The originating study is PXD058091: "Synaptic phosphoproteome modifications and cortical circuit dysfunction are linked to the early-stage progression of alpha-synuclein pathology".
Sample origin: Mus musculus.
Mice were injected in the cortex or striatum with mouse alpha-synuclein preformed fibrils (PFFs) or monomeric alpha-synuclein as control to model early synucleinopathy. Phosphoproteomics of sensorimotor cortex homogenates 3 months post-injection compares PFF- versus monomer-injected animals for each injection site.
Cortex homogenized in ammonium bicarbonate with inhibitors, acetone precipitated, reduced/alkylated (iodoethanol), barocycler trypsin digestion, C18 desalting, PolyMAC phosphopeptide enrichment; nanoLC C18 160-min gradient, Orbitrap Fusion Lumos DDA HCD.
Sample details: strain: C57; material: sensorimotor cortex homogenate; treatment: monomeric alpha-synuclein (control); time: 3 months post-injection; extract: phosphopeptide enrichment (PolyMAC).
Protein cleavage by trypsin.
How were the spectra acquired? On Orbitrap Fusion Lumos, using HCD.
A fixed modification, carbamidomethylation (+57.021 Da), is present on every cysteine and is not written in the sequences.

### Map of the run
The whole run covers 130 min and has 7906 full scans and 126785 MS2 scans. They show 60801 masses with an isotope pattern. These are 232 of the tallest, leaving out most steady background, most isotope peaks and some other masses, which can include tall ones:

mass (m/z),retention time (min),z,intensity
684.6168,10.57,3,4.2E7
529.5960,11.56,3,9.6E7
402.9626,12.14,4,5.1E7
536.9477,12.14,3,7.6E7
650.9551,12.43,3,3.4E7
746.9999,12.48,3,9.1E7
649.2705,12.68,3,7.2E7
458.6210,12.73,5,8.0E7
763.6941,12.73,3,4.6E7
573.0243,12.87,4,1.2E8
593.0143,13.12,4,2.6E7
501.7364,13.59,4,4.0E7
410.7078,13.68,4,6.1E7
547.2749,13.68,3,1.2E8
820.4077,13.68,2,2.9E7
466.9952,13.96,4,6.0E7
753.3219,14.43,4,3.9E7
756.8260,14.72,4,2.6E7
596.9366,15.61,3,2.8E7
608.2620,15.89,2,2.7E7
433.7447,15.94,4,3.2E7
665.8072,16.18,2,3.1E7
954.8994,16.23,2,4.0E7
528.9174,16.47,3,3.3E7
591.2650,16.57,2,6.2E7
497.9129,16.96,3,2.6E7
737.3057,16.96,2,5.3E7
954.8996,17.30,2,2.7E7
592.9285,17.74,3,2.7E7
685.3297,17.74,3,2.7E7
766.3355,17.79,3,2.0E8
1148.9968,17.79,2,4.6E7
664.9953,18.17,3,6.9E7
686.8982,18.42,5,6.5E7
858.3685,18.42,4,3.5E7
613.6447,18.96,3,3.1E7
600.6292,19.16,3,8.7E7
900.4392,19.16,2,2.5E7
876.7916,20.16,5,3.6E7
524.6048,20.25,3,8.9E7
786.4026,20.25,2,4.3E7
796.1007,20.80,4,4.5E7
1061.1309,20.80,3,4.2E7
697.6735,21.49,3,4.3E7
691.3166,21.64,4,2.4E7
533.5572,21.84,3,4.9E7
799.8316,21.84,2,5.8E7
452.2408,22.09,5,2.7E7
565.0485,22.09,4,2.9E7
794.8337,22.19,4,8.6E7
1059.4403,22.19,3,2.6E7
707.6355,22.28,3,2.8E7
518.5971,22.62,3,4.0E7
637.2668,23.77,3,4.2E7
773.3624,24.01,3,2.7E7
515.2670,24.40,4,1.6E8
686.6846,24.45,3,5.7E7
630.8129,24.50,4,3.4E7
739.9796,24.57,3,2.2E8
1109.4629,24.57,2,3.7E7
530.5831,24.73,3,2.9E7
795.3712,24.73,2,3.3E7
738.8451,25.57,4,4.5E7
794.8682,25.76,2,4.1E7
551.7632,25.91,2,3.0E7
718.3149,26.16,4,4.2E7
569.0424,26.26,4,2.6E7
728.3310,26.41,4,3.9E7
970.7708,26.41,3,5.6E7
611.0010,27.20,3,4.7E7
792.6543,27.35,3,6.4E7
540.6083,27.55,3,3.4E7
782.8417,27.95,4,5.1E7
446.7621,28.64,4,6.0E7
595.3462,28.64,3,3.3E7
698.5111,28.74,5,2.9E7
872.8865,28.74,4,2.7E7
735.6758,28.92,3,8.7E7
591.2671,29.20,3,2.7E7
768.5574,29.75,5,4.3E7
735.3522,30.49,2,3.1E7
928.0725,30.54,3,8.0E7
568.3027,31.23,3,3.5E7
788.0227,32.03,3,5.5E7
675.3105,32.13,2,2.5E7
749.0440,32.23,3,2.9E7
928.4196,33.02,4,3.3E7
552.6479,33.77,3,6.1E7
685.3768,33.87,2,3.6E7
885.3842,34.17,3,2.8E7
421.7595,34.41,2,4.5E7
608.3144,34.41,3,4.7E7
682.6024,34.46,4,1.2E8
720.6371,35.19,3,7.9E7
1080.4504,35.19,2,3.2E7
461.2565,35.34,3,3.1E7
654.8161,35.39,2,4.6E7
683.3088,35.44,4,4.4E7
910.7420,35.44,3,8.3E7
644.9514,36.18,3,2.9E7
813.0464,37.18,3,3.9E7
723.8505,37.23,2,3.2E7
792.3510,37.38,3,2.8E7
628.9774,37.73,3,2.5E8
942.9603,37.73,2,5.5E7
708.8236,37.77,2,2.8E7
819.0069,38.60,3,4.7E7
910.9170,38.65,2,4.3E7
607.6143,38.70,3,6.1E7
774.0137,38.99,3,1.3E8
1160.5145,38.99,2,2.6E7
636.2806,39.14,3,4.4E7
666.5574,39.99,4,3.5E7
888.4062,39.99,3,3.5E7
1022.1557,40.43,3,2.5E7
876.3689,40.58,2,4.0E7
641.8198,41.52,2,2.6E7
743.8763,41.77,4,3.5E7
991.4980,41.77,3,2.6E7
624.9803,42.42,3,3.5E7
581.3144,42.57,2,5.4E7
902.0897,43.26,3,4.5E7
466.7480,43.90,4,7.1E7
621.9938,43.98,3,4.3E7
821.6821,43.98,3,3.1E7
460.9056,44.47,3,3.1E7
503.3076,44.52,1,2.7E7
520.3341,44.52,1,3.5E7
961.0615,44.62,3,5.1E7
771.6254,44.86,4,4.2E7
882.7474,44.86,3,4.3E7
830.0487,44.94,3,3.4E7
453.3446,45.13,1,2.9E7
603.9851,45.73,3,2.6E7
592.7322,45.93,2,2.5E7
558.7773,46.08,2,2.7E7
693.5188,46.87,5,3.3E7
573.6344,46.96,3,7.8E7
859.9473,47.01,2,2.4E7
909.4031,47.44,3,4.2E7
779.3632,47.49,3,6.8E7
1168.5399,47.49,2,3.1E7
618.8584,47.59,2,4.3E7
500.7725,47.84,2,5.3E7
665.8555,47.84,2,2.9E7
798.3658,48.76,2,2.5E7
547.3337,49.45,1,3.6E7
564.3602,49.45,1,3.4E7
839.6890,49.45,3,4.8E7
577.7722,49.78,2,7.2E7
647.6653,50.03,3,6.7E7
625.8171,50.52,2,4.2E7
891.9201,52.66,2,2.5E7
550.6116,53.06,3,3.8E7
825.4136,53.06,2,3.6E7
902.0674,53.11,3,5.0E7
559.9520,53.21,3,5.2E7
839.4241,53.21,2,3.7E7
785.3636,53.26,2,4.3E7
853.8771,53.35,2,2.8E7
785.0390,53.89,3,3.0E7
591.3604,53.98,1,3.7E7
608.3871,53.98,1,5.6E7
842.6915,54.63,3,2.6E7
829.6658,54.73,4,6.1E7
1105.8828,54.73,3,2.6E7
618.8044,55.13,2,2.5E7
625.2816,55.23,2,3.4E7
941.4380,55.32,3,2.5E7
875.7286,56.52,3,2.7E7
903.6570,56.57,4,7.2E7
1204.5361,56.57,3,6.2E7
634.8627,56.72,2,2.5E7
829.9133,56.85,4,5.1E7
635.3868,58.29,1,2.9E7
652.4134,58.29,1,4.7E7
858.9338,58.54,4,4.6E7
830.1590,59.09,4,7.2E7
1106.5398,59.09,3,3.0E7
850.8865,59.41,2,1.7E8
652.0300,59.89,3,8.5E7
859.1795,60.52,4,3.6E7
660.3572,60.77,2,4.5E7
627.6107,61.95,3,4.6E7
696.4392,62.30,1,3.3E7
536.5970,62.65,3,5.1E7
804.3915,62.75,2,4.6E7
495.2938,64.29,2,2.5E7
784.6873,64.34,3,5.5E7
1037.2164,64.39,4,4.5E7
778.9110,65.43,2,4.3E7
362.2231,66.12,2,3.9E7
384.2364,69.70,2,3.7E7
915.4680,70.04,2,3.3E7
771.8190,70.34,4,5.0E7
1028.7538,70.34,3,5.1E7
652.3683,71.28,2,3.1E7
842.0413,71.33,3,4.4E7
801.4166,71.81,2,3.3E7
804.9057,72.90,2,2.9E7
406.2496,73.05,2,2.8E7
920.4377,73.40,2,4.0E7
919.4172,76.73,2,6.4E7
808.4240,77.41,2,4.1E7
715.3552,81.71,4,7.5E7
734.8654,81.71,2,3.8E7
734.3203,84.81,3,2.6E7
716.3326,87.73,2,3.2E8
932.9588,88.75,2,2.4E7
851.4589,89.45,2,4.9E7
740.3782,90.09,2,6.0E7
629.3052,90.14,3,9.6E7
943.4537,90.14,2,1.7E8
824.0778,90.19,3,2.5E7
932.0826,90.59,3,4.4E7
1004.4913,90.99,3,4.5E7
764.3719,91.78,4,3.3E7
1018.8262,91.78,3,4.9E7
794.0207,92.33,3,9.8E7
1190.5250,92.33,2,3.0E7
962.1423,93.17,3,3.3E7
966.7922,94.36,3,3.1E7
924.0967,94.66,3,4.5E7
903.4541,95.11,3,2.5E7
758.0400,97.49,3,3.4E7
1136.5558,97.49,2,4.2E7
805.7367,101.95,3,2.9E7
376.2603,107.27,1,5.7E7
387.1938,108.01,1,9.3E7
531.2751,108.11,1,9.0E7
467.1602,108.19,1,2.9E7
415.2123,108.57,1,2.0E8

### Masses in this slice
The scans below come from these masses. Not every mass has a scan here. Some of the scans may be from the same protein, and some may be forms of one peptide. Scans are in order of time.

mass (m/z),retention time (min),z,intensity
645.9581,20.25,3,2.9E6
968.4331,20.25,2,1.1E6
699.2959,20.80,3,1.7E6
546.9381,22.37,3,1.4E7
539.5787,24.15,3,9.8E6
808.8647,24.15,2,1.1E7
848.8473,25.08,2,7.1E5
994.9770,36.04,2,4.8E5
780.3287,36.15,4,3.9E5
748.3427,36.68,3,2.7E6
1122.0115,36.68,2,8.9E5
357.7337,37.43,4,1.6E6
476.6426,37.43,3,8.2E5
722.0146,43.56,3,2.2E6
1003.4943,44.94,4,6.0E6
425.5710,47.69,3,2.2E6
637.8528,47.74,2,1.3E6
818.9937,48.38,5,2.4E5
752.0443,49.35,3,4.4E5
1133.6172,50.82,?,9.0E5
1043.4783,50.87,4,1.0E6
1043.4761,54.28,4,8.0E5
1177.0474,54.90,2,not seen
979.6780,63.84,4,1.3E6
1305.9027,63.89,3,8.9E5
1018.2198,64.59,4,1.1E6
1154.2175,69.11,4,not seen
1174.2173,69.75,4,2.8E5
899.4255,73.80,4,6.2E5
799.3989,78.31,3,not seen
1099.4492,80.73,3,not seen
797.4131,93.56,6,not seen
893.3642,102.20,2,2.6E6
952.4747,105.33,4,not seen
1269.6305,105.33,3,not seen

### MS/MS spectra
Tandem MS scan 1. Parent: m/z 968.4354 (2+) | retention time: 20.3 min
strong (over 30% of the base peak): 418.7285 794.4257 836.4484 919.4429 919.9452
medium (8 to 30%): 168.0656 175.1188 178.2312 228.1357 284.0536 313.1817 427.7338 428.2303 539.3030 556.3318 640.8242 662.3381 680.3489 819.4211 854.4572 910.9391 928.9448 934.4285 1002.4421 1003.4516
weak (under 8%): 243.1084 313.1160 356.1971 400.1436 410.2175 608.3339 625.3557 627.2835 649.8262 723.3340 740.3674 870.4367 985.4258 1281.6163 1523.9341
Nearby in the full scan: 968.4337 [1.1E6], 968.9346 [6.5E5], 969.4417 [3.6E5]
Sequence: LNQSDSIEDPNS[Phospho]PAGRR (90%)
Source protein: Protein Hook homolog 3 (Hook3, Q8BUK6)
Interpreted peaks:
mz,ion
175.1188,y1
228.1357,b2
243.1084,int. NQ
356.1971,b3
418.7285,y8-H3PO4^2
539.3030,y5-NH3
556.3318,y5
625.3557,y6-H3PO4
627.2835,b6-H2O
640.8242,y12-H3PO4^2
723.3340,y6
740.3674,b7-H2O
836.4484,y8-H3PO4
919.4429,parent-H3PO4^2
919.9452,parent-H3PO4^2 M+1
934.4285,y8
985.4258,b9-NH3
1002.4421,b9
1003.4516,b9 M+1

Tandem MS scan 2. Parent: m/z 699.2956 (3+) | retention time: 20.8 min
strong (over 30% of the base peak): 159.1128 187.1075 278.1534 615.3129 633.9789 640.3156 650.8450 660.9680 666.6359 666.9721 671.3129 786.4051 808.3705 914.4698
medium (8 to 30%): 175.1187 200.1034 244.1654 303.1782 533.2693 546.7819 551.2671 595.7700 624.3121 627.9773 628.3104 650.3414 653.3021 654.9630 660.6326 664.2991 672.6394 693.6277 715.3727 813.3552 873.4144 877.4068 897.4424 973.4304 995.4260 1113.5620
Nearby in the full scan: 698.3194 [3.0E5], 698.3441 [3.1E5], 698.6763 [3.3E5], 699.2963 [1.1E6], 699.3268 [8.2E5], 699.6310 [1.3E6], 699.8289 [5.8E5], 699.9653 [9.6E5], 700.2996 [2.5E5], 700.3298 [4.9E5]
Sequence: ENRTST[Phospho]PVRS[Phospho]PGGSTMMK (35%) or ENRTS[Phospho]TPVRS[Phospho]PGGSTMMK (15%) or ENRT[Phospho]STPVRS[Phospho]PGGSTMMK (5%)
Same sequence; the site is what is uncertain.
Source protein: Paralemmin-1 (Palm, Q9Z0P4), if the peptide is right
Interpreted peaks for the leading candidate:
mz,ion
278.1534,y2
595.7700,b10-H3PO4^2
615.3129,y12-H3PO4^2
664.2991,y12^2
666.6359,parent-H3PO4^3
666.9721,parent-H3PO4^3 M+1
671.3129,b6-H3PO4
693.6277,parent-NH3^3
808.3705,y8
877.4068,y9-H3PO4

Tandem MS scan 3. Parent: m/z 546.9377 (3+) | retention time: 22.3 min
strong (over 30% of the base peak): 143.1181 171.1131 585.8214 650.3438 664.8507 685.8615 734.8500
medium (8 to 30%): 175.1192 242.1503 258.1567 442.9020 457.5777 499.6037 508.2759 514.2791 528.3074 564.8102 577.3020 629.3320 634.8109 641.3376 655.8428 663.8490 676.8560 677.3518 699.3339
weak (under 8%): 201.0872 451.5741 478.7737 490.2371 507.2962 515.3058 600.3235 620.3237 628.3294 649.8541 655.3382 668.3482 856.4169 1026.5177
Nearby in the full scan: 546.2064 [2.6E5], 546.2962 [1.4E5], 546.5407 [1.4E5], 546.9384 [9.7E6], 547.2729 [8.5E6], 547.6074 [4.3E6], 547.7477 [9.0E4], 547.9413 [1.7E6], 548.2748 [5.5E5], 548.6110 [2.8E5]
Sequence: GLAEDVTRTT[Phospho]PSRR (65%) or GLAEDVT[Phospho]RTTPSRR (15%) or GLAEDVTRT[Phospho]TPSRR (15%)
Same sequence; the site is what is uncertain.
Source protein: Paralemmin-1 (Palm, Q9Z0P4)
Interpreted peaks for the leading candidate:
mz,ion
143.1181,a2
171.1131,b2
175.1192,y1
201.0872,int. AE
242.1503,b3
258.1567,y4^2
478.7737,y8-H3PO4^2
490.2371,y12^3
514.2791,parent-H3PO4^3
515.3058,y4
528.3074,y9-H3PO4^2
577.3020,y9^2
585.8214,y10-H3PO4^2
634.8109,y10^2
650.3438,y11-H3PO4^2
685.8615,y12-H3PO4^2
699.3339,y11^2
734.8500,y12^2
1026.5177,b10-H3PO4

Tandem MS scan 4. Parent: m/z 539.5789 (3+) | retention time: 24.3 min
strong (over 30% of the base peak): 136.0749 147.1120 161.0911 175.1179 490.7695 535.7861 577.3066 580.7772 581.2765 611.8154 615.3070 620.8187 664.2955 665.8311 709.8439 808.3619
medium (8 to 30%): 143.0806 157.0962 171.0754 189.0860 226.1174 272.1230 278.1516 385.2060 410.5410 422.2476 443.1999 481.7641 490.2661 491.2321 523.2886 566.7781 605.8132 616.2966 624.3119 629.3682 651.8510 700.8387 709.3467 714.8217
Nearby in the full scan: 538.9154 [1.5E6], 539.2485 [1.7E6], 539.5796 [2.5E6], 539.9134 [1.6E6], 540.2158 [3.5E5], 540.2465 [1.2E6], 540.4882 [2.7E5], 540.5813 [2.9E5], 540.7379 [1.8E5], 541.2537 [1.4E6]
Sequence: TSTPVRS[Phospho]PGGSTMMK (95%)
Source protein: Paralemmin-1 (Palm, Q9Z0P4)
Interpreted peaks:
mz,ion
147.1120,y1
161.0911,a2
171.0754,b2-H2O
189.0860,b2
272.1230,b3-H2O
278.1516,y2
385.2060,int. STPV
443.1999,y12^3
566.7781,y11-H3PO4^2
615.3070,y12-H3PO4^2
664.2955,y12^2
665.8311,y13-H3PO4^2
709.3467,y14-H3PO4^2
714.8217,y13^2
808.3619,y8

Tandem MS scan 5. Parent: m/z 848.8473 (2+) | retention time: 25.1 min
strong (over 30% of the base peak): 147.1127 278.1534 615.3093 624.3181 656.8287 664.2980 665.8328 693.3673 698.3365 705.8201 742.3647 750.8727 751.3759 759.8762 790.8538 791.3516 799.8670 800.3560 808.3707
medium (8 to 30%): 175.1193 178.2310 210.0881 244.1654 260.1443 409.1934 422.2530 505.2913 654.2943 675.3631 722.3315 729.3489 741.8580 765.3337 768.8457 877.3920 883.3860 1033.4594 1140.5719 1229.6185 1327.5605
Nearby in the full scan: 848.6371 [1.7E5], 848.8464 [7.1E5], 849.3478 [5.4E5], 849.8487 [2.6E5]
Sequence: TST[Phospho]PVRS[Phospho]PGGSTMMK (45%) or TS[Phospho]TPVRS[Phospho]PGGSTMMK (30%) or T[Phospho]STPVRS[Phospho]PGGSTMMK (20%)
Same sequence; the site is what is uncertain.
Source protein: Paralemmin-1 (Palm, Q9Z0P4)
Interpreted peaks for the leading candidate:
mz,ion
147.1127,y1
260.1443,y2-H2O
278.1534,y2
409.1934,y3
615.3093,y12-H3PO4^2
654.2943,y6
664.2980,y12^2
705.8201,y13-H3PO4^2
791.3516,b7-H3PO4
808.3707,y8
877.3920,y9-H3PO4
1229.6185,y12-H3PO4

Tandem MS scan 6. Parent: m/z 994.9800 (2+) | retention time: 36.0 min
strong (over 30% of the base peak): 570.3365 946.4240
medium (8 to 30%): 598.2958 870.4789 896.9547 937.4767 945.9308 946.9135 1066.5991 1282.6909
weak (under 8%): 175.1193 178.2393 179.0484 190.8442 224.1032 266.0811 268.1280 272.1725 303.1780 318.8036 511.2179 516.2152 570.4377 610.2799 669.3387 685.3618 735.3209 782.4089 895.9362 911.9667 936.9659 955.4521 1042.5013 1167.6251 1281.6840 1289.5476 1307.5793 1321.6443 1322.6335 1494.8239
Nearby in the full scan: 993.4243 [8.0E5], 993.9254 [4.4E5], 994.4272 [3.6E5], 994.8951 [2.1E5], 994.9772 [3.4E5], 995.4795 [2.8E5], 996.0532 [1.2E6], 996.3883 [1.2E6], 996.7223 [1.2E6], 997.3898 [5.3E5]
Sequence: S[Phospho]PTENVNTPVGKDPGLAGR (95%) or SPT[Phospho]ENVNTPVGKDPGLAGR (5%)
Same sequence; the site is what is uncertain.
Source protein: MAP kinase-activating death domain protein (Madd, Q80U28)
Interpreted peaks for the leading candidate:
mz,ion
175.1193,y1
268.1280,b3-H3PO4
303.1780,y3
511.2179,b5-H3PO4
570.3365,y6
610.2799,b6-H3PO4
685.3618,y7
870.4789,y9
1066.5991,y11
1281.6840,y13
1282.6909,y13 M+1
1321.6443,b13-H3PO4

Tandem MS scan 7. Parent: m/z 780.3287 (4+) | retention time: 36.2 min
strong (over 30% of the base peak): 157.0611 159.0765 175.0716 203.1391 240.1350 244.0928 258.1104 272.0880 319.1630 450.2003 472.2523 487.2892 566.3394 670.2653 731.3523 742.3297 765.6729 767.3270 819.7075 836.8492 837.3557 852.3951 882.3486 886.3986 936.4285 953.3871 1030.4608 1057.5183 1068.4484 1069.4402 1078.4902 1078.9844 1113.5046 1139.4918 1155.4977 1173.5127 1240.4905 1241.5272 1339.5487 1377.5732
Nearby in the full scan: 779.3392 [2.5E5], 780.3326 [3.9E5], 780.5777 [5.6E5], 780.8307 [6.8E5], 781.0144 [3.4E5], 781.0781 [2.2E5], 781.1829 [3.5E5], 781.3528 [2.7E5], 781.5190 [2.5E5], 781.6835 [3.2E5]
Sequence: SSSSTTASSS[Phospho]PSTVVHSAHSEAADSTEMGDK (35%) or SSSSTTAS[Phospho]SSPSTVVHSAHSEAADSTEMGDK (15%) or SSSSTT[Phospho]ASSSPSTVVHSAHSEAADSTEMGDK (10%) or SSS[Phospho]STTASSSPSTVVHSAHSEAADSTEMGDK (5%)
Same sequence; the site is what is uncertain.
Source protein: MAP kinase-activating death domain protein (Madd, Q80U28), if the peptide is right
Interpreted peaks for the leading candidate:
mz,ion
157.0611,b2-H2O
175.0716,b2
244.0928,b3-H2O
258.1104,int. AAD
319.1630,y3
450.2003,y4
767.3270,y7
836.8492,y16^2
837.3557,y16^2 M+1
882.3486,y8
886.3986,y17^2
953.3871,y9
1078.4902,y21^2
1078.9844,y21^2 M+1
1240.4905,y12
1377.5732,y13

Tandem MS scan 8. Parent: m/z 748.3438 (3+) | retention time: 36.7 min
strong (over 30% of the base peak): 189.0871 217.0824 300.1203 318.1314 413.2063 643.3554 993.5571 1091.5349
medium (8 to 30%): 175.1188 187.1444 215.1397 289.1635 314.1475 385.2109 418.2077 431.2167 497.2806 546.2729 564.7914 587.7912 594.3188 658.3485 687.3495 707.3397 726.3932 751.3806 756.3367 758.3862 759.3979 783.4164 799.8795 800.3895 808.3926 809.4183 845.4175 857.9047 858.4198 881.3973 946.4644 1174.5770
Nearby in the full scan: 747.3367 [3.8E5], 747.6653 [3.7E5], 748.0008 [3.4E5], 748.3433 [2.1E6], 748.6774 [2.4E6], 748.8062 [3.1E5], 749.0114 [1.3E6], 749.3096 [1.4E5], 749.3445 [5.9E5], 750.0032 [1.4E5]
Sequence: SETLVNAQQT[Phospho]PLGT[Phospho]PKENR (99%)
Source protein: Paralemmin-1 (Palm, Q9Z0P4)
Interpreted peaks:
mz,ion
175.1188,y1
187.1444,int. TL-CO
189.0871,a2
215.1397,int. TL
217.0824,b2
289.1635,y2
300.1203,b3-H2O
314.1475,int. NAQ
318.1314,b3
413.2063,b4-H2O
418.2077,y3
431.2167,b4
497.2806,y9-H3PO4^2
546.2729,y9^2
587.7912,y10-H3PO4^2
643.3554,y5
726.3932,y6-H3PO4
783.4164,y7-H3PO4
808.3926,y14-H3PO4^2
881.3973,y7
993.5571,y9-H3PO4
1091.5349,y9
1174.5770,y10-H3PO4

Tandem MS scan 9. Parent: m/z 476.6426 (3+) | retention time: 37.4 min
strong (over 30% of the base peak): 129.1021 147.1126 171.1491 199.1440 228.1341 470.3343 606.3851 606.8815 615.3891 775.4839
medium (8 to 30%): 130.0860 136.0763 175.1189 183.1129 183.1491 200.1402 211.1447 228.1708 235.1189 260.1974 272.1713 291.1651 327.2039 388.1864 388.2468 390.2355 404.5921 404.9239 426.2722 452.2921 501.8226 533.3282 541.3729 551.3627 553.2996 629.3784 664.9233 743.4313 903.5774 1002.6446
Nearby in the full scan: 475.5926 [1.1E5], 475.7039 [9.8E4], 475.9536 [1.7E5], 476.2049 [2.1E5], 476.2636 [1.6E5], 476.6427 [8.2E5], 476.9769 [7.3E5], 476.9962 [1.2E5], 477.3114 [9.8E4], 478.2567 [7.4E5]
Sequence: VVQVVKPHAPLIK (99%)
Source protein: Alpha-ketoglutarate dehydrogenase component 4 (Kgd4, Q9CQX8)
Interpreted peaks:
mz,ion
129.1021,y1-H2O
130.0860,y1-NH3
147.1126,y1
171.1491,a2
183.1491,int. PL-CO
199.1440,b2
200.1402,int. VQ-CO
211.1447,int. PL
228.1341,int. VQ
228.1708,int. VK
235.1189,int. PH
260.1974,y2
327.2039,b3
388.2468,y7^2
426.2722,b4
452.2921,y8^2
470.3343,y4
501.8226,y9^2
541.3729,y5
551.3627,y10^2
606.8815,y11-NH3^2
615.3891,y11^2
629.3784,int. PHAPLI
664.9233,y12^2
775.4839,y7
903.5774,y8
1002.6446,y9

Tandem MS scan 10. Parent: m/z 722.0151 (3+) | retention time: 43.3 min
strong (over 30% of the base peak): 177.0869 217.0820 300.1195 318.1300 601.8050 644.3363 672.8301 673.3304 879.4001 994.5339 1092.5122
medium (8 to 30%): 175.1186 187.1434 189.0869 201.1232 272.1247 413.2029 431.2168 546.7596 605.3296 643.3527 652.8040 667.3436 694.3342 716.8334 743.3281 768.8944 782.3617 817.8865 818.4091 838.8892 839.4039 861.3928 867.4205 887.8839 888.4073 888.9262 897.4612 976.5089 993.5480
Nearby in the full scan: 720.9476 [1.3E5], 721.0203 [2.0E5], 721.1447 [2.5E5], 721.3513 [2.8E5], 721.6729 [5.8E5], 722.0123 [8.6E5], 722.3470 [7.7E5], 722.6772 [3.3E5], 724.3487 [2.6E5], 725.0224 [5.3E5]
Sequence: SETLVNAQQT[Phospho]PLGTPKEN[Deamidated]R (40%) or SETLVN[Deamidated]AQQT[Phospho]PLGTPKENR (25%) or SETLVNAQQ[Deamidated]T[Phospho]PLGTPKENR (5%) or SETLVNAQ[Deamidated]QT[Phospho]PLGTPKENR (5%)
Source protein: Paralemmin-1 (Palm, Q9Z0P4), if the peptide is right
Interpreted peaks for the leading candidate:
mz,ion
175.1186,y1
189.0869,a2
217.0820,b2
300.1195,b3-H2O
318.1300,b3
413.2029,b4-H2O
431.2168,b4
644.3363,b6
652.8040,y11-NH3^2
716.8334,y12-NH3^2
768.8944,y14-H3PO4^2
817.8865,y14^2
867.4205,y15^2
897.4612,y8-H2O
994.5339,y9-H2O

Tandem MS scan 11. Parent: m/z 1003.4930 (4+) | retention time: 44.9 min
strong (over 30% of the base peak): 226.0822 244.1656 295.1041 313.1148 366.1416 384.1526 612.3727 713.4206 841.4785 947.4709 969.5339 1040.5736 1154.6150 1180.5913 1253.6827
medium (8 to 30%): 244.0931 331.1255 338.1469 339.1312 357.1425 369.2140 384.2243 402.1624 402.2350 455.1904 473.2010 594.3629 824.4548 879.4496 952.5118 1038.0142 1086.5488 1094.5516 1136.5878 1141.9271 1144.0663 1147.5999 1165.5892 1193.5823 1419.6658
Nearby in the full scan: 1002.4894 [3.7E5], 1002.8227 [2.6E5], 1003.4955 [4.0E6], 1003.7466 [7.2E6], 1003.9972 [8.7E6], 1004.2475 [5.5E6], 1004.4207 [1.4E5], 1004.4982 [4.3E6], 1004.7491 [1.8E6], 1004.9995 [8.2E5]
Sequence: ENSAAPSPGRPQSAS[Phospho]PAKEEQKSETLVNAQQTPLGTPK (35%) or ENSAAPS[Phospho]PGRPQSASPAKEEQKSETLVNAQQTPLGTPK (30%) or ENSAAPSPGRPQS[Phospho]ASPAKEEQKSETLVNAQQTPLGTPK (15%) or ENSAAPSPGRPQSASPAKEEQKS[Phospho]ETLVNAQQTPLGTPK (5%)
Same sequence; the site is what is uncertain.
Source protein: Paralemmin-1 (Palm, Q9Z0P4)
Interpreted peaks for the leading candidate:
mz,ion
226.0822,b2-H2O
244.0931,b2
244.1656,y2
313.1148,b3-H2O
331.1255,b3
369.2140,int. TPLG
384.1526,b4-H2O
384.2243,y4-H2O
402.1624,b4
402.2350,y4
455.1904,b5-H2O
473.2010,b5
594.3629,y6-H2O
612.3727,y6
713.4206,y7
824.4548,y8-NH3
841.4785,y8
952.5118,y9-NH3
969.5339,y9
1040.5736,y10
1086.5488,y30^3
1154.6150,y11
1253.6827,y12
1419.6658,b15-H3PO4

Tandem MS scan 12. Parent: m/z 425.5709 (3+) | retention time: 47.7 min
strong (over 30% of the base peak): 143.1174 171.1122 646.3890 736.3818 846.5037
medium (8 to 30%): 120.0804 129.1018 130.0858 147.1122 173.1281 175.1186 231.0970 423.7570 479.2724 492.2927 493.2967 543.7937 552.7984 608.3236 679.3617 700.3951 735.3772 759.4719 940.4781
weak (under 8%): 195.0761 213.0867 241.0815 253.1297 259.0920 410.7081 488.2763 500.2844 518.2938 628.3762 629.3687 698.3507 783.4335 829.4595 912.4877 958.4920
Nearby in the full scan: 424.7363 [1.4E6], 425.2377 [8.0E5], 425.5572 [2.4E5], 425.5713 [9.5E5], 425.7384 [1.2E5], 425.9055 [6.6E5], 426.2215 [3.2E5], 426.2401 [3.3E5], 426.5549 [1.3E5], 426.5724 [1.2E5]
Sequence: GLEESITRLEK (99%)
Source protein: Paralemmin-1 (Palm, Q9Z0P4)
Interpreted peaks:
mz,ion
129.1018,y1-H2O
130.0858,y1-NH3
143.1174,a2
147.1122,y1
171.1122,b2
231.0970,int. EE-CO
241.0815,int. EE-H2O
259.0920,int. EE
423.7570,y7^2
479.2724,y8-H2O^2
488.2763,y8^2
500.2844,int. TRLE
543.7937,y9-H2O^2
552.7984,y9^2
628.3762,y5-H2O
629.3687,y5-NH3
646.3890,y5
759.4719,y6
846.5037,y7

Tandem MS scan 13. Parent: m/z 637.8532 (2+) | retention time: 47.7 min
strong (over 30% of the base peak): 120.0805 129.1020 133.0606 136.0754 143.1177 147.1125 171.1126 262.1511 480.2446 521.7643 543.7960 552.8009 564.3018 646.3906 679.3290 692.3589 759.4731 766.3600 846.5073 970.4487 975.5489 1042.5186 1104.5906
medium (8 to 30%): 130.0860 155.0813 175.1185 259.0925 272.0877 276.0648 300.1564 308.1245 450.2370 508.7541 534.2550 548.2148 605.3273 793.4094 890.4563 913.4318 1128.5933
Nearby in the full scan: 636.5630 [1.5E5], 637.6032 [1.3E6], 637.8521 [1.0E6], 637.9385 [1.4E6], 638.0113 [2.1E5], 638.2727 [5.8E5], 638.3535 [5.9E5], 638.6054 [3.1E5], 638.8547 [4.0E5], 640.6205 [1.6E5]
The same neutral mass as scan 12, at another charge and at about the same time. Recurring here: that scan's b2, y1, y5, y6, y7 and y9^2.
Sequence: GLEESITRLEK (99%)
Source protein: Paralemmin-1 (Palm, Q9Z0P4)
Interpreted peaks:
mz,ion
129.1020,y1-H2O
130.0860,y1-NH3
143.1177,a2
147.1125,y1
171.1126,b2
259.0925,int. EE
300.1564,b3
543.7960,y9-H2O^2
552.8009,y9^2
646.3906,y5
759.4731,y6
846.5073,y7
975.5489,y8
1104.5906,y9
1128.5933,b10

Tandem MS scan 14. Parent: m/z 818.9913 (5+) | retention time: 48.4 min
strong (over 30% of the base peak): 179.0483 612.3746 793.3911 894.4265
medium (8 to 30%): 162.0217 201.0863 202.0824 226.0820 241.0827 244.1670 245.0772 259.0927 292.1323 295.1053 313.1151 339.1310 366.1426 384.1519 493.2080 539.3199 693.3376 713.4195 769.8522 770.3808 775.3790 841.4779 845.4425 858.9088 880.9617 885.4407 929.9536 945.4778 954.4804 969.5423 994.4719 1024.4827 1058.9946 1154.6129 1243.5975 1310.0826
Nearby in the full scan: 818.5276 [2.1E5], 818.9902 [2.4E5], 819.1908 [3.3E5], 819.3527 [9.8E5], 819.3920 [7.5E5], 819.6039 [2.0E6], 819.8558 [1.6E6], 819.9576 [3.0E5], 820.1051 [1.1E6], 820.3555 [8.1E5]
Sequence: ENSAAPS[Phospho]PGRPQSAS[Phospho]PAKEEQKSETLVNAQQTPLGTPK (25%) or ENSAAPS[Phospho]PGRPQSASPAKEEQKS[Phospho]ETLVNAQQTPLGTPK (5%) or ENSAAPS[Phospho]PGRPQS[Phospho]ASPAKEEQKSETLVNAQQTPLGTPK (5%)
Same sequence; the site is what is uncertain.
Source protein: Paralemmin-1 (Palm, Q9Z0P4), if the peptide is right
Interpreted peaks for the leading candidate:
mz,ion
226.0820,b2-H2O
244.1670,y2
313.1151,b3-H2O
384.1519,b4-H2O
612.3746,y6
713.4195,y7
841.4779,y8
969.5423,y9
1154.6129,y11

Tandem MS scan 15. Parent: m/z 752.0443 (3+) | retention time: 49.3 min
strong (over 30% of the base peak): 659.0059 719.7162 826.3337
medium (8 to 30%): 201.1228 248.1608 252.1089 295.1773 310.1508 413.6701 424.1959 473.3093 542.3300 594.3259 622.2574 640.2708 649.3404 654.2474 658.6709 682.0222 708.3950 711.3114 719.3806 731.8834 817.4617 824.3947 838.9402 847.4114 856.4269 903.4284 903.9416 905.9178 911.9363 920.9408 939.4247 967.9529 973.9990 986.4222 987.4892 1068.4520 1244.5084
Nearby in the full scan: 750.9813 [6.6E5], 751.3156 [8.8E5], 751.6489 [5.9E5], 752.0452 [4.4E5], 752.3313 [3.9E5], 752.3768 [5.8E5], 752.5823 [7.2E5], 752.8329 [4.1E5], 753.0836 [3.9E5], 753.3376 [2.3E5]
Sequence: LPS[Phospho]AETLKETSLGRPSCVTK (50%)
Source protein: Transmembrane protein 94 (Tmem94, Q7TSH8), if the peptide is right
Interpreted peaks:
mz,ion
248.1608,y2
719.3806,parent-H3PO4^3
719.7162,parent-H3PO4^3 M+1
731.8834,y13^2
838.9402,y15^2
903.4284,b8-NH3

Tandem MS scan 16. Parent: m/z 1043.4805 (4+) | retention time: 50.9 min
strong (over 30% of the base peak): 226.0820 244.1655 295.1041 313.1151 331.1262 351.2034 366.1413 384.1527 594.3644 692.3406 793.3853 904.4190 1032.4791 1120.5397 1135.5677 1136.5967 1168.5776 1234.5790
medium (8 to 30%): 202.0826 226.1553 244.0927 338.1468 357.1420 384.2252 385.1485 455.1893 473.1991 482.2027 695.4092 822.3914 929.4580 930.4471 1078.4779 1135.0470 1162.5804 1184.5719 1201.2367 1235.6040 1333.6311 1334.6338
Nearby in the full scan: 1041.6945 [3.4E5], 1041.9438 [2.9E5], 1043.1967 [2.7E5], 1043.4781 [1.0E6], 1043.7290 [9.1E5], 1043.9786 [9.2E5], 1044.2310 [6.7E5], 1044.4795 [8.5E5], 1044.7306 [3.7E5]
Sequence: ENSAAPS[Phospho]PGRPQSAS[Phospho]PAKEEQKSETLVNAQQTPLGT[Phospho]PK (30%) or ENSAAPSPGRPQS[Phospho]AS[Phospho]PAKEEQKSETLVNAQQTPLGT[Phospho]PK (15%) or ENSAAPSPGRPQSAS[Phospho]PAKEEQKS[Phospho]ETLVNAQQTPLGT[Phospho]PK (10%) or ENSAAPS[Phospho]PGRPQS[Phospho]ASPAKEEQKSETLVNAQQTPLGT[Phospho]PK (10%)
Same sequence; the site is what is uncertain.
Source protein: Paralemmin-1 (Palm, Q9Z0P4), if the peptide is right
Interpreted peaks for the leading candidate:
mz,ion
202.0826,int. NS
226.0820,b2-H2O
226.1553,y2-H2O
244.0927,b2
244.1655,y2
313.1151,b3-H2O
331.1262,b3
384.1527,b4-H2O
384.2252,y4-H3PO4
455.1893,b5-H2O
473.1991,b5
482.2027,y4
594.3644,y6-H3PO4
692.3406,y6
695.4092,y7-H3PO4
793.3853,y7
904.4190,y8-NH3
1032.4791,y9-NH3
1120.5397,y10
1136.5967,y11-H3PO4
1201.2367,y32^3
1234.5790,y11
1333.6311,y12
1334.6338,y12 M+1

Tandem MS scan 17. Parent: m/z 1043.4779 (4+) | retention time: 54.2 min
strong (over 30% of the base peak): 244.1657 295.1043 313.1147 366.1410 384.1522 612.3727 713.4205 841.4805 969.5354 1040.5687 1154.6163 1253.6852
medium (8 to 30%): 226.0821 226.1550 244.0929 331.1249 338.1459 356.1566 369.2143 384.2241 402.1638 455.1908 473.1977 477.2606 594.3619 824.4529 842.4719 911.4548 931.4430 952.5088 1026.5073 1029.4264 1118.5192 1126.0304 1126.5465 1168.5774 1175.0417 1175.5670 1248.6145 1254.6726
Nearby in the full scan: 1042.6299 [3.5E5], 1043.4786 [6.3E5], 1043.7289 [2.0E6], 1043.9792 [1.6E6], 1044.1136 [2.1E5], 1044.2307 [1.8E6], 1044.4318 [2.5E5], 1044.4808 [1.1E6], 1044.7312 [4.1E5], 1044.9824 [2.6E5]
Sequence: ENSAAPS[Phospho]PGRPQSAS[Phospho]PAKEEQKS[Phospho]ETLVNAQQTPLGTPK (25%) or ENSAAPS[Phospho]PGRPQS[Phospho]AS[Phospho]PAKEEQKSETLVNAQQTPLGTPK (20%) or ENSAAPS[Phospho]PGRPQSAS[Phospho]PAKEEQKSET[Phospho]LVNAQQTPLGTPK (10%) or ENSAAPSPGRPQS[Phospho]AS[Phospho]PAKEEQKS[Phospho]ETLVNAQQTPLGTPK (10%)
Same sequence; the site is what is uncertain.
Source protein: Paralemmin-1 (Palm, Q9Z0P4), if the peptide is right
Interpreted peaks for the leading candidate:
mz,ion
226.0821,b2-H2O
226.1550,y2-H2O
244.0929,b2
244.1657,y2
313.1147,b3-H2O
331.1249,b3
369.2143,int. TPLG
384.1522,b4-H2O
384.2241,y4-H2O
402.1638,b4
455.1908,b5-H2O
473.1977,b5
594.3619,y6-H2O
612.3727,y6
713.4205,y7
824.4529,y8-NH3
841.4805,y8
952.5088,y9-NH3
969.5354,y9
1040.5687,y10
1154.6163,y11
1253.6852,y12

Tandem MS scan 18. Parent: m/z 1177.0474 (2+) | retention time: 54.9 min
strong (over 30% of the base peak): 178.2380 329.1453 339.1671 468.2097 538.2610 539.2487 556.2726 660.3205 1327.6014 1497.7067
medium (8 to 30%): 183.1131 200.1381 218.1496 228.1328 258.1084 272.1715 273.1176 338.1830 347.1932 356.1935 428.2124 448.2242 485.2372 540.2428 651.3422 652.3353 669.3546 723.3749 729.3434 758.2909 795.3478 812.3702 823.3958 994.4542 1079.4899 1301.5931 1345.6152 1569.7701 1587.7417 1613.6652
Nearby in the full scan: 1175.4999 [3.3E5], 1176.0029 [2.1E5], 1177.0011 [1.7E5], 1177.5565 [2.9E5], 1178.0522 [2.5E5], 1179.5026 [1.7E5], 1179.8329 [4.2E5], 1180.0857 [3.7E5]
Sequence: QVQEAIAGISSAAQATS[Phospho]PTDEAK (85%)
Source protein: Catenin alpha-2 (Ctnna2, Q61301)
Interpreted peaks:
mz,ion
200.1381,a2
218.1496,y2
228.1328,b2
258.1084,int. QE
329.1453,int. QEA
338.1830,b3-H2O
339.1671,b3-NH3
347.1932,y3
356.1935,b3
428.2124,int. VQEA
468.2097,b4-NH3
485.2372,b4
538.2610,b5-H2O
539.2487,b5-NH3
556.2726,b5
651.3422,b6-H2O
652.3353,b6-NH3
660.3205,y6
669.3546,b6
723.3749,b7-NH3
729.3434,y7-H3PO4
1345.6152,y14-H3PO4

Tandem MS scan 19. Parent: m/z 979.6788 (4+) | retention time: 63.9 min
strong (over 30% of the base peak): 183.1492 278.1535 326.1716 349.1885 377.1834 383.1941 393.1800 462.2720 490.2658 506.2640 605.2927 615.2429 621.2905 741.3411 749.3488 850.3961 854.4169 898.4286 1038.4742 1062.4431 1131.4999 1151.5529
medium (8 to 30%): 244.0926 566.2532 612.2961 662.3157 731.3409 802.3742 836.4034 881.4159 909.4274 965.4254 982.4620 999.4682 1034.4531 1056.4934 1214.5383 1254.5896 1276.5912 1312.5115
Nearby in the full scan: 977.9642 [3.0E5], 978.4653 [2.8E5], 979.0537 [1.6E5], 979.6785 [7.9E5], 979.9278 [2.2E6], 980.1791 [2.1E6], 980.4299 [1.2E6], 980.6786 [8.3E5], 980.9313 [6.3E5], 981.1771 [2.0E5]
Sequence: EPAPLN[Deamidated]GSAAELPATKEENQT[Phospho]GPTTTPS[Phospho]DTQDLDMK (90%)
Source protein: Paralemmin-1 (Palm, Q9Z0P4)
Interpreted peaks:
mz,ion
244.0926,int. EN
278.1535,y2
326.1716,int. PLN[Deamidated]
377.1834,b4-H2O
383.1941,int. PLN[Deamidated]G
393.1800,y3
490.2658,b5-H2O
506.2640,y4
566.2532,y10-H3PO4^2
605.2927,b6-H2O
615.2429,y10^2
621.2905,y5
662.3157,b7-H2O
731.3409,y6-H2O
749.3488,y6
850.3961,y7
909.4274,b10
965.4254,y8
1034.4531,y9-H3PO4
1038.4742,b11
1131.4999,y10-H3PO4
1151.5529,b12
1312.5115,y11-H2O

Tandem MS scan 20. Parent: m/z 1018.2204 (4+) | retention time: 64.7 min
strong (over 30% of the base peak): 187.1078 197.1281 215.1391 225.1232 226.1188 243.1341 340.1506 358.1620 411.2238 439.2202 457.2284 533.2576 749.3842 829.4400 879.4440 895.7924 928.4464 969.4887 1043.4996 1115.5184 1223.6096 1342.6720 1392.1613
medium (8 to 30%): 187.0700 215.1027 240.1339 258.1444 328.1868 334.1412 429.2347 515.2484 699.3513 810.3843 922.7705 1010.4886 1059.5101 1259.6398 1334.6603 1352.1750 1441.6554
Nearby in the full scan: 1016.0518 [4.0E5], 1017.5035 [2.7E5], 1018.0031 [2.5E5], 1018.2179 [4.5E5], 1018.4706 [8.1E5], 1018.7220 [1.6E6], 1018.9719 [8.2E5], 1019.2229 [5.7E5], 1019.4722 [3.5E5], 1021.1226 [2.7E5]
Sequence: EIDVLEFGESAPAASKENSAAPS[Phospho]PGRPQSAS[Phospho]PAKEEQK (45%)
Source protein: Paralemmin-1 (Palm, Q9Z0P4), if the peptide is right
Interpreted peaks:
mz,ion
187.0700,int. GE
187.1078,int. DV-CO
215.1027,int. DV
215.1391,a2
225.1232,b2-H2O
226.1188,int. PQ
240.1339,int. APA
243.1341,b2
258.1444,y2-NH3
328.1868,int. IDV
334.1412,int. EFG
340.1506,b3-H2O
358.1620,b3
429.2347,a4
439.2202,b4-H2O
457.2284,b4
515.2484,y4-H2O
533.2576,y4
699.3513,b6
829.4400,y7
928.4464,y17-H3PO4^2
969.4887,y9-H3PO4

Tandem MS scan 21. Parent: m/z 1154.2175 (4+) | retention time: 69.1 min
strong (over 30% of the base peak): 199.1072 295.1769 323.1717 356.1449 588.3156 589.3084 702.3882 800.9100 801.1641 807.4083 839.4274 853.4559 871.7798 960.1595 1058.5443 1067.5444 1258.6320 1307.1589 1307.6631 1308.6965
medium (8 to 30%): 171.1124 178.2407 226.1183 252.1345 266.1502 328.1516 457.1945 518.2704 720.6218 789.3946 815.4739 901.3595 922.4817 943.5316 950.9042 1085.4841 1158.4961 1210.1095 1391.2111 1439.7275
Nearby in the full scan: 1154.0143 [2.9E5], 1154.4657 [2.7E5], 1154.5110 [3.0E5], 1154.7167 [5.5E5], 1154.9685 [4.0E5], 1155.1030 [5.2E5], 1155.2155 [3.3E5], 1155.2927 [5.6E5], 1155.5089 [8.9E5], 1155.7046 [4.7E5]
Sequence: no peptide assigned

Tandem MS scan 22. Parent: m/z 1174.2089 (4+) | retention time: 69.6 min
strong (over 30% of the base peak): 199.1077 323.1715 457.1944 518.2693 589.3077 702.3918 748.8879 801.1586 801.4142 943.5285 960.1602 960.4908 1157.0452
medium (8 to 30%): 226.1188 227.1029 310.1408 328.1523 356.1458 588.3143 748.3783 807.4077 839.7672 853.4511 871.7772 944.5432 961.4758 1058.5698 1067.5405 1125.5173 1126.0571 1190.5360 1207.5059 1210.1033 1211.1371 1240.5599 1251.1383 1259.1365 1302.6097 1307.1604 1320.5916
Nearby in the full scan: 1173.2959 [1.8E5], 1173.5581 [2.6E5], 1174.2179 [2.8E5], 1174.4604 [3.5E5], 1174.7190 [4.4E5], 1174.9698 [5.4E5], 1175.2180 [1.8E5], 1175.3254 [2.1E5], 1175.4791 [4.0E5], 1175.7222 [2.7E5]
Sequence: unassigned

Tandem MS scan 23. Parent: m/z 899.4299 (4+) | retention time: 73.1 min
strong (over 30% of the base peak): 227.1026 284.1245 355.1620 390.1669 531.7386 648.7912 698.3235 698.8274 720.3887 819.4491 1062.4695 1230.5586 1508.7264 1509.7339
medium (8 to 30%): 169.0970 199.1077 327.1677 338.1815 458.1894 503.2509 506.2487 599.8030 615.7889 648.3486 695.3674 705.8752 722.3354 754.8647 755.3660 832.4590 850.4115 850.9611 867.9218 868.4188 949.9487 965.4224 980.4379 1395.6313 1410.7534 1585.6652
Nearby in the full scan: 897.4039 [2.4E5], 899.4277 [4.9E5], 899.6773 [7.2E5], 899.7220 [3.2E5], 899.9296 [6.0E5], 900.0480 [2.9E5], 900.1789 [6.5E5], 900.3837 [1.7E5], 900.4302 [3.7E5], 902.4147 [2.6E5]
Sequence: SLHTAS[Phospho]PSHGIQVLPEYLPADAPAPDQTDSSGQK (75%) or SLHT[Phospho]ASPSHGIQVLPEYLPADAPAPDQTDSSGQK (10%) or SLHTASPS[Phospho]HGIQVLPEYLPADAPAPDQTDSSGQK (5%)
Same sequence; the site is what is uncertain.
Source protein: Membrane-associated guanylate kinase, WW and PDZ domain-containing protein 1 (Magi1, Q6RHR9)
Interpreted peaks for the leading candidate:
mz,ion
169.0970,int. PA
199.1077,int. PE-CO
227.1026,int. PE
284.1245,int. PAD
338.1815,b3
355.1620,int. PADA
390.1669,int. PEY
503.2509,int. LPEY
506.2487,y5
531.7386,y10^2
599.8030,b12-H3PO4^2
615.7889,y12^2
648.7912,b12^2
698.3235,b13^2
698.8274,b13^2 M+1
705.8752,b14-H3PO4^2
722.3354,y7
754.8647,b14^2
755.3660,b14^2 M+1
867.9218,b16^2
868.4188,b16^2 M+1
965.4224,y9
1062.4695,y10
1230.5586,y12
1395.6313,b13
1410.7534,b14-H3PO4
1508.7264,b14
1509.7339,b14 M+1

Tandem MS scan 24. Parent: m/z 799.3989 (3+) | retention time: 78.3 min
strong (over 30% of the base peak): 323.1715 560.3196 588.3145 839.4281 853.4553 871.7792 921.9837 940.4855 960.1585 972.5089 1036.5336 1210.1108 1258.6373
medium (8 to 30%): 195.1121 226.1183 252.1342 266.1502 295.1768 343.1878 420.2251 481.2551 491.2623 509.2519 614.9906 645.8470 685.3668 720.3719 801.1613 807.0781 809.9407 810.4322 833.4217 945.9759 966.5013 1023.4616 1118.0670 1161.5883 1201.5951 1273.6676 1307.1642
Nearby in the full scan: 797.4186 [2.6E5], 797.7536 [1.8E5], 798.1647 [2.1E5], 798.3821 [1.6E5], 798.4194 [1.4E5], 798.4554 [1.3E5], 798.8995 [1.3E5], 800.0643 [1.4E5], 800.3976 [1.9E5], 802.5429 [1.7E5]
Sequence: DFWRGAENLEAALTHNAEVPR (60%)
Source protein: Arf-GAP with coiled-coil, ANK repeat and PH domain-containing protein 1 (Acap1, Q8K2H4), if the peptide is right
Interpreted peaks:
mz,ion
343.1878,y6^2
685.3668,y6
1036.5336,y9
1161.5883,y11-NH3

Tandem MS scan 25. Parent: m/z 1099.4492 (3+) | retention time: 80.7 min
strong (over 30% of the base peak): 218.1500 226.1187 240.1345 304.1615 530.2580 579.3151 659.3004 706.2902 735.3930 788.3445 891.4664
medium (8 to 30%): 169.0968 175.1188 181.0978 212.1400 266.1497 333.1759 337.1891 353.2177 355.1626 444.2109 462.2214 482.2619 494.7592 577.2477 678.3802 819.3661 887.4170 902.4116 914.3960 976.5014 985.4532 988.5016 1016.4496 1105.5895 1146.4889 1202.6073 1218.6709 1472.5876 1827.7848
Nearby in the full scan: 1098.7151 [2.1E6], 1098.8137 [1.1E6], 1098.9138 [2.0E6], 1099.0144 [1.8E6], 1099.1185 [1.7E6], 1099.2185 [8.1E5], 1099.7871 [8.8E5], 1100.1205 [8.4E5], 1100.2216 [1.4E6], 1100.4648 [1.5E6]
Sequence: YQDEVFGGFVTEPQEES[Phospho]EEEVEEPEER (85%)
Source protein: Ras GTPase-activating protein-binding protein 1 (G3bp1, P97855)
Interpreted peaks:
mz,ion
175.1188,y1
304.1615,y2
355.1626,int. EPQ
444.2109,y7^2
530.2580,y4
659.3004,y5
788.3445,y6
887.4170,y7
1016.4496,y8
1472.5876,y12-H3PO4

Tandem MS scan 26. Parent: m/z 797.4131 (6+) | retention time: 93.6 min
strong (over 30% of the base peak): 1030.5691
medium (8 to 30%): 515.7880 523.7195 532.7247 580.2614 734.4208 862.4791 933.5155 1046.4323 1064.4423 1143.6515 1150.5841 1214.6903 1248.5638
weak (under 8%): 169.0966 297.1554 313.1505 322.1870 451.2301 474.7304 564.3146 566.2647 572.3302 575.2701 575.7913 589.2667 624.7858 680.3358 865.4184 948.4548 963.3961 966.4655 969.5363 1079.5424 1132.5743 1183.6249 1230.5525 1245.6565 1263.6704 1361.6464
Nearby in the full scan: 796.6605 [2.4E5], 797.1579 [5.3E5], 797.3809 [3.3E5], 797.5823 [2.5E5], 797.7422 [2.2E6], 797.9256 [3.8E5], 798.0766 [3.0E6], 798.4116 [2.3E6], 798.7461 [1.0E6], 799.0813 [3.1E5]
Sequence: QHWQFATSGAAVCINFIIIMLLNLAYEKIAYLLT[Phospho]NLEYPR at M+1 (20%) or QHWQFATSGAAVCINFIIIMLLNLAYEKIAYLLTNLEY[Phospho]PR at M+1 (20%) or QHWQFATSGAAVCINFIIIMLLNLAYEKIAY[Phospho]LLTNLEYPR at M+1 (15%)
Same sequence; the site is what is uncertain.
Source protein: Anoctamin-3 (Ano3, A2AHL1), if the peptide is right
Interpreted peaks for the leading candidate:
mz,ion
580.2614,b4
966.4655,b17^2
1079.5424,b19^2
1132.5743,y18^2
1245.6565,y20^2
1263.6704,y10-H3PO4
1361.6464,y10

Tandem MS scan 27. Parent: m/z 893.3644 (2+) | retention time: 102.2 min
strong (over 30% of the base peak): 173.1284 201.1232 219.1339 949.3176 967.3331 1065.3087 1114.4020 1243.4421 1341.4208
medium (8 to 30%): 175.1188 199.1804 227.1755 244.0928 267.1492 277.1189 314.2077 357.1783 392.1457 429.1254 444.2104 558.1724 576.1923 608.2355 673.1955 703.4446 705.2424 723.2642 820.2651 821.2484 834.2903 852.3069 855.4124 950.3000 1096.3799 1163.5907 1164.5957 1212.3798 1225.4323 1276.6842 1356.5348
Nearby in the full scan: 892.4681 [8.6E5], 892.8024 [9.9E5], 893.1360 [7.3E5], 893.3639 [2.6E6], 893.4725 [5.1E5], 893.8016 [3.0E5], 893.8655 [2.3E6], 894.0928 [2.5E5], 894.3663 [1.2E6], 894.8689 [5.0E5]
Sequence: FFDS[Phospho]EDEDFEILSL (99%)
Source protein: Cysteine protease ATG4B (Atg4b, Q8BGE6)
Interpreted peaks:
mz,ion
199.1804,int. IL-CO
201.1232,y2-H2O
219.1339,y2
227.1755,int. IL
267.1492,a2
277.1189,int. FE
314.2077,y3-H2O
392.1457,int. EDF
608.2355,b5-H3PO4
723.2642,b6-H3PO4
821.2484,b6
852.3069,b7-H3PO4
967.3331,b8-H3PO4
1065.3087,b8
1114.4020,b9-H3PO4
1212.3798,b9
1243.4421,b10-H3PO4
1341.4208,b10
1356.5348,b11-H3PO4
Apparently also in the isolation window: SLQDIIAILGMDELSEEDKLTVSR/3 at m/z 892.47, with y1 175.1188, b4 444.2104, y6 703.4446, y10 1163.5907, y11 1276.6842

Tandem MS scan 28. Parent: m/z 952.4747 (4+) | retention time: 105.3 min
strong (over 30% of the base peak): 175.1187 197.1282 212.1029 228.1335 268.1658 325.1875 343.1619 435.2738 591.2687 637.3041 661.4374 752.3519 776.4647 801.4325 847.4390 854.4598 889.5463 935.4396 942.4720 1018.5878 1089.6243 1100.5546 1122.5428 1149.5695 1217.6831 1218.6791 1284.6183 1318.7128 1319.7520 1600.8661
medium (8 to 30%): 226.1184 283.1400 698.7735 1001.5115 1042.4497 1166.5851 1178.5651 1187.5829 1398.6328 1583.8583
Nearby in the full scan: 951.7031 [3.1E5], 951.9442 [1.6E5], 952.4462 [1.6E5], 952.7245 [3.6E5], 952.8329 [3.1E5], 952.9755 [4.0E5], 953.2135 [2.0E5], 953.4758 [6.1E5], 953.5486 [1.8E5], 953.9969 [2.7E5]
Sequence: PVAATNS[Phospho]ESAMQQVLDNLGSLPNATGAAELDLIFLR (35%) or PVAATNSES[Phospho]AMQQVLDNLGSLPNATGAAELDLIFLR (30%) or PVAAT[Phospho]NSESAMQQVLDNLGSLPNATGAAELDLIFLR (20%)
Same sequence; the site is what is uncertain.
Source protein: MAGUK p55 subfamily member 2 (Mpp2, Q9WV34)
Interpreted peaks for the leading candidate:
mz,ion
175.1187,y1
197.1282,b2
212.1029,int. PN
228.1335,int. QV
268.1658,b3
283.1400,int. PNA
325.1875,int. LPN
343.1619,int. LDN
435.2738,y3
661.4374,y5
752.3519,b8-H3PO4
776.4647,y6
889.5463,y7
1018.5878,y8
1089.6243,y9
1217.6831,y11
1218.6791,y11 M+1
1583.8583,y15-NH3
1600.8661,y15

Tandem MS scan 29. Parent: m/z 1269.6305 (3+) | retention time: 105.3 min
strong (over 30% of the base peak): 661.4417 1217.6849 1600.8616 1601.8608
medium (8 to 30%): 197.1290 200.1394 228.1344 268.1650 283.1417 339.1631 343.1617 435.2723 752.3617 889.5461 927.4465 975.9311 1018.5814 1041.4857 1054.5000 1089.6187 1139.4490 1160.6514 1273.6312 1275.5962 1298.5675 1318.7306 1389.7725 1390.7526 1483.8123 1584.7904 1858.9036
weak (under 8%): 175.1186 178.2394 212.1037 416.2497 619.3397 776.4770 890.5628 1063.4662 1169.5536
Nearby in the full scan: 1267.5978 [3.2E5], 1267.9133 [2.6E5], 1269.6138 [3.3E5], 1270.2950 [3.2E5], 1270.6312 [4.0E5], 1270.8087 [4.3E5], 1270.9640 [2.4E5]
Sequence: PVAATNS[Phospho]ESAMQQVLDNLGSLPNATGAAELDLIFLR (30%) or PVAATNSES[Phospho]AMQQVLDNLGSLPNATGAAELDLIFLR (25%) or PVAAT[Phospho]NSESAMQQVLDNLGSLPNATGAAELDLIFLR (20%) or PVAATNSESAMQQVLDNLGS[Phospho]LPNATGAAELDLIFLR (10%)
Same sequence; the site is what is uncertain.
Source protein: MAGUK p55 subfamily member 2 (Mpp2, Q9WV34)
Interpreted peaks for the leading candidate:
mz,ion
175.1186,y1
197.1290,b2
200.1394,int. QV-CO
212.1037,int. PN
228.1344,int. QV
268.1650,b3
283.1417,int. PNA
343.1617,int. LDN
435.2723,y3
661.4417,y5
752.3617,b8-H3PO4
776.4770,y6
889.5461,y7
1018.5814,y8
1041.4857,b11-H3PO4
1089.6187,y9
1139.4490,b11
1160.6514,y10
1217.6849,y11
1318.7306,y12
1389.7725,y13
1600.8616,y15
1601.8608,y15 M+1

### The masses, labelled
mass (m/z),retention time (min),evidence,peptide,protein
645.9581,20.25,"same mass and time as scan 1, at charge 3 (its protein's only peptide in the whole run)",LNQSDSIEDPNS[Phospho]PAGRR,Hook3 (rests on one peptide)
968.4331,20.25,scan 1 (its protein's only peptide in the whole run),LNQSDSIEDPNS[Phospho]PAGRR,Hook3 (rests on one peptide)
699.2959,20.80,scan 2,ENRTST[Phospho]PVRS[Phospho]PGGSTMMK (only a guess),"Palm, if the peptide is right"
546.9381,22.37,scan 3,GLAEDVTRTT[Phospho]PSRR (site uncertain),Palm
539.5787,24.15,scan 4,TSTPVRS[Phospho]PGGSTMMK,Palm
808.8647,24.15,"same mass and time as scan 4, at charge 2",TSTPVRS[Phospho]PGGSTMMK,Palm
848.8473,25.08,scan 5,TST[Phospho]PVRS[Phospho]PGGSTMMK (site uncertain),Palm
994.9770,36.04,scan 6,S[Phospho]PTENVNTPVGKDPGLAGR (site uncertain),Madd
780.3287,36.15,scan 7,SSSSTTASSS[Phospho]PSTVVHSAHSEAADSTEMGDK (only a guess),"Madd, if the peptide is right"
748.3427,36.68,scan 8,SETLVNAQQT[Phospho]PLGT[Phospho]PKENR,Palm
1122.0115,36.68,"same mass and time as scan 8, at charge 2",SETLVNAQQT[Phospho]PLGT[Phospho]PKENR,Palm
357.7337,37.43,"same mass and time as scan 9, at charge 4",VVQVVKPHAPLIK,Kgd4
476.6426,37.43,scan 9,VVQVVKPHAPLIK,Kgd4
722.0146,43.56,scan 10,SETLVNAQQT[Phospho]PLGTPKEN[Deamidated]R (only a guess),"Palm, if the peptide is right"
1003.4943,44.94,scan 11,ENSAAPSPGRPQSAS[Phospho]PAKEEQKSETLVNAQQTPLGTPK (site uncertain),Palm
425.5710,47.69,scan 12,GLEESITRLEK,Palm
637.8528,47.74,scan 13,GLEESITRLEK,Palm
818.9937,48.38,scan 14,ENSAAPS[Phospho]PGRPQSAS[Phospho]PAKEEQKSETLVNAQQTPLGTPK (only a guess),"Palm, if the peptide is right"
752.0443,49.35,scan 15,LPS[Phospho]AETLKETSLGRPSCVTK (uncertain),"Tmem94, if the peptide is right"
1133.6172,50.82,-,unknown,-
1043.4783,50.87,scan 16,ENSAAPS[Phospho]PGRPQSAS[Phospho]PAKEEQKSETLVNAQQTPLGT[Phospho]PK (only a guess),"Palm, if the peptide is right"
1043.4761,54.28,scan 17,ENSAAPS[Phospho]PGRPQSAS[Phospho]PAKEEQKS[Phospho]ETLVNAQQTPLGTPK (only a guess),"Palm, if the peptide is right"
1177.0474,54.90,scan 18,QVQEAIAGISSAAQATS[Phospho]PTDEAK,Ctnna2
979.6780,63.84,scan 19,EPAPLN[Deamidated]GSAAELPATKEENQT[Phospho]GPTTTPS[Phospho]DTQDLDMK,Palm
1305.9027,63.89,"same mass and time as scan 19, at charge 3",EPAPLN[Deamidated]GSAAELPATKEENQT[Phospho]GPTTTPS[Phospho]DTQDLDMK,Palm
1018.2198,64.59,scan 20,EIDVLEFGESAPAASKENSAAPS[Phospho]PGRPQSAS[Phospho]PAKEEQK (only a guess),"Palm, if the peptide is right"
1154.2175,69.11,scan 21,unknown,-
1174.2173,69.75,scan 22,unknown,-
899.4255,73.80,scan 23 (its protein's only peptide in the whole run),SLHTAS[Phospho]PSHGIQVLPEYLPADAPAPDQTDSSGQK (site uncertain),Magi1 (rests on one peptide)
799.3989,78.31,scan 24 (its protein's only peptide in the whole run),DFWRGAENLEAALTHNAEVPR (uncertain),"Acap1, if the peptide is right (rests on one peptide)"
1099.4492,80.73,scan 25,YQDEVFGGFVTEPQEES[Phospho]EEEVEEPEER,G3bp1
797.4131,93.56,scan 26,QHWQFATSGAAVCINFIIIMLLNLAYEKIAYLLT[Phospho]NLEYPR at M+1 (only a guess),"Ano3, if the peptide is right"
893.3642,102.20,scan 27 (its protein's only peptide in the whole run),FFDS[Phospho]EDEDFEILSL,Atg4b (rests on one peptide)
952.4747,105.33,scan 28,PVAATNS[Phospho]ESAMQQVLDNLGSLPNATGAAELDLIFLR (site uncertain),Mpp2
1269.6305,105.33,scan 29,PVAATNS[Phospho]ESAMQQVLDNLGSLPNATGAAELDLIFLR (site uncertain),Mpp2

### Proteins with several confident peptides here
- Scans 3, 4, 5, 8, 11, 12, 13 and 19: 6 peptides of Paralemmin-1 (Palm, Q9Z0P4). These scans cover residues 83-93, 110-165, 257-270 and 338-373 of its 383 residues. Scans 2, 10, 14, 16, 17 and 20 may belong here too.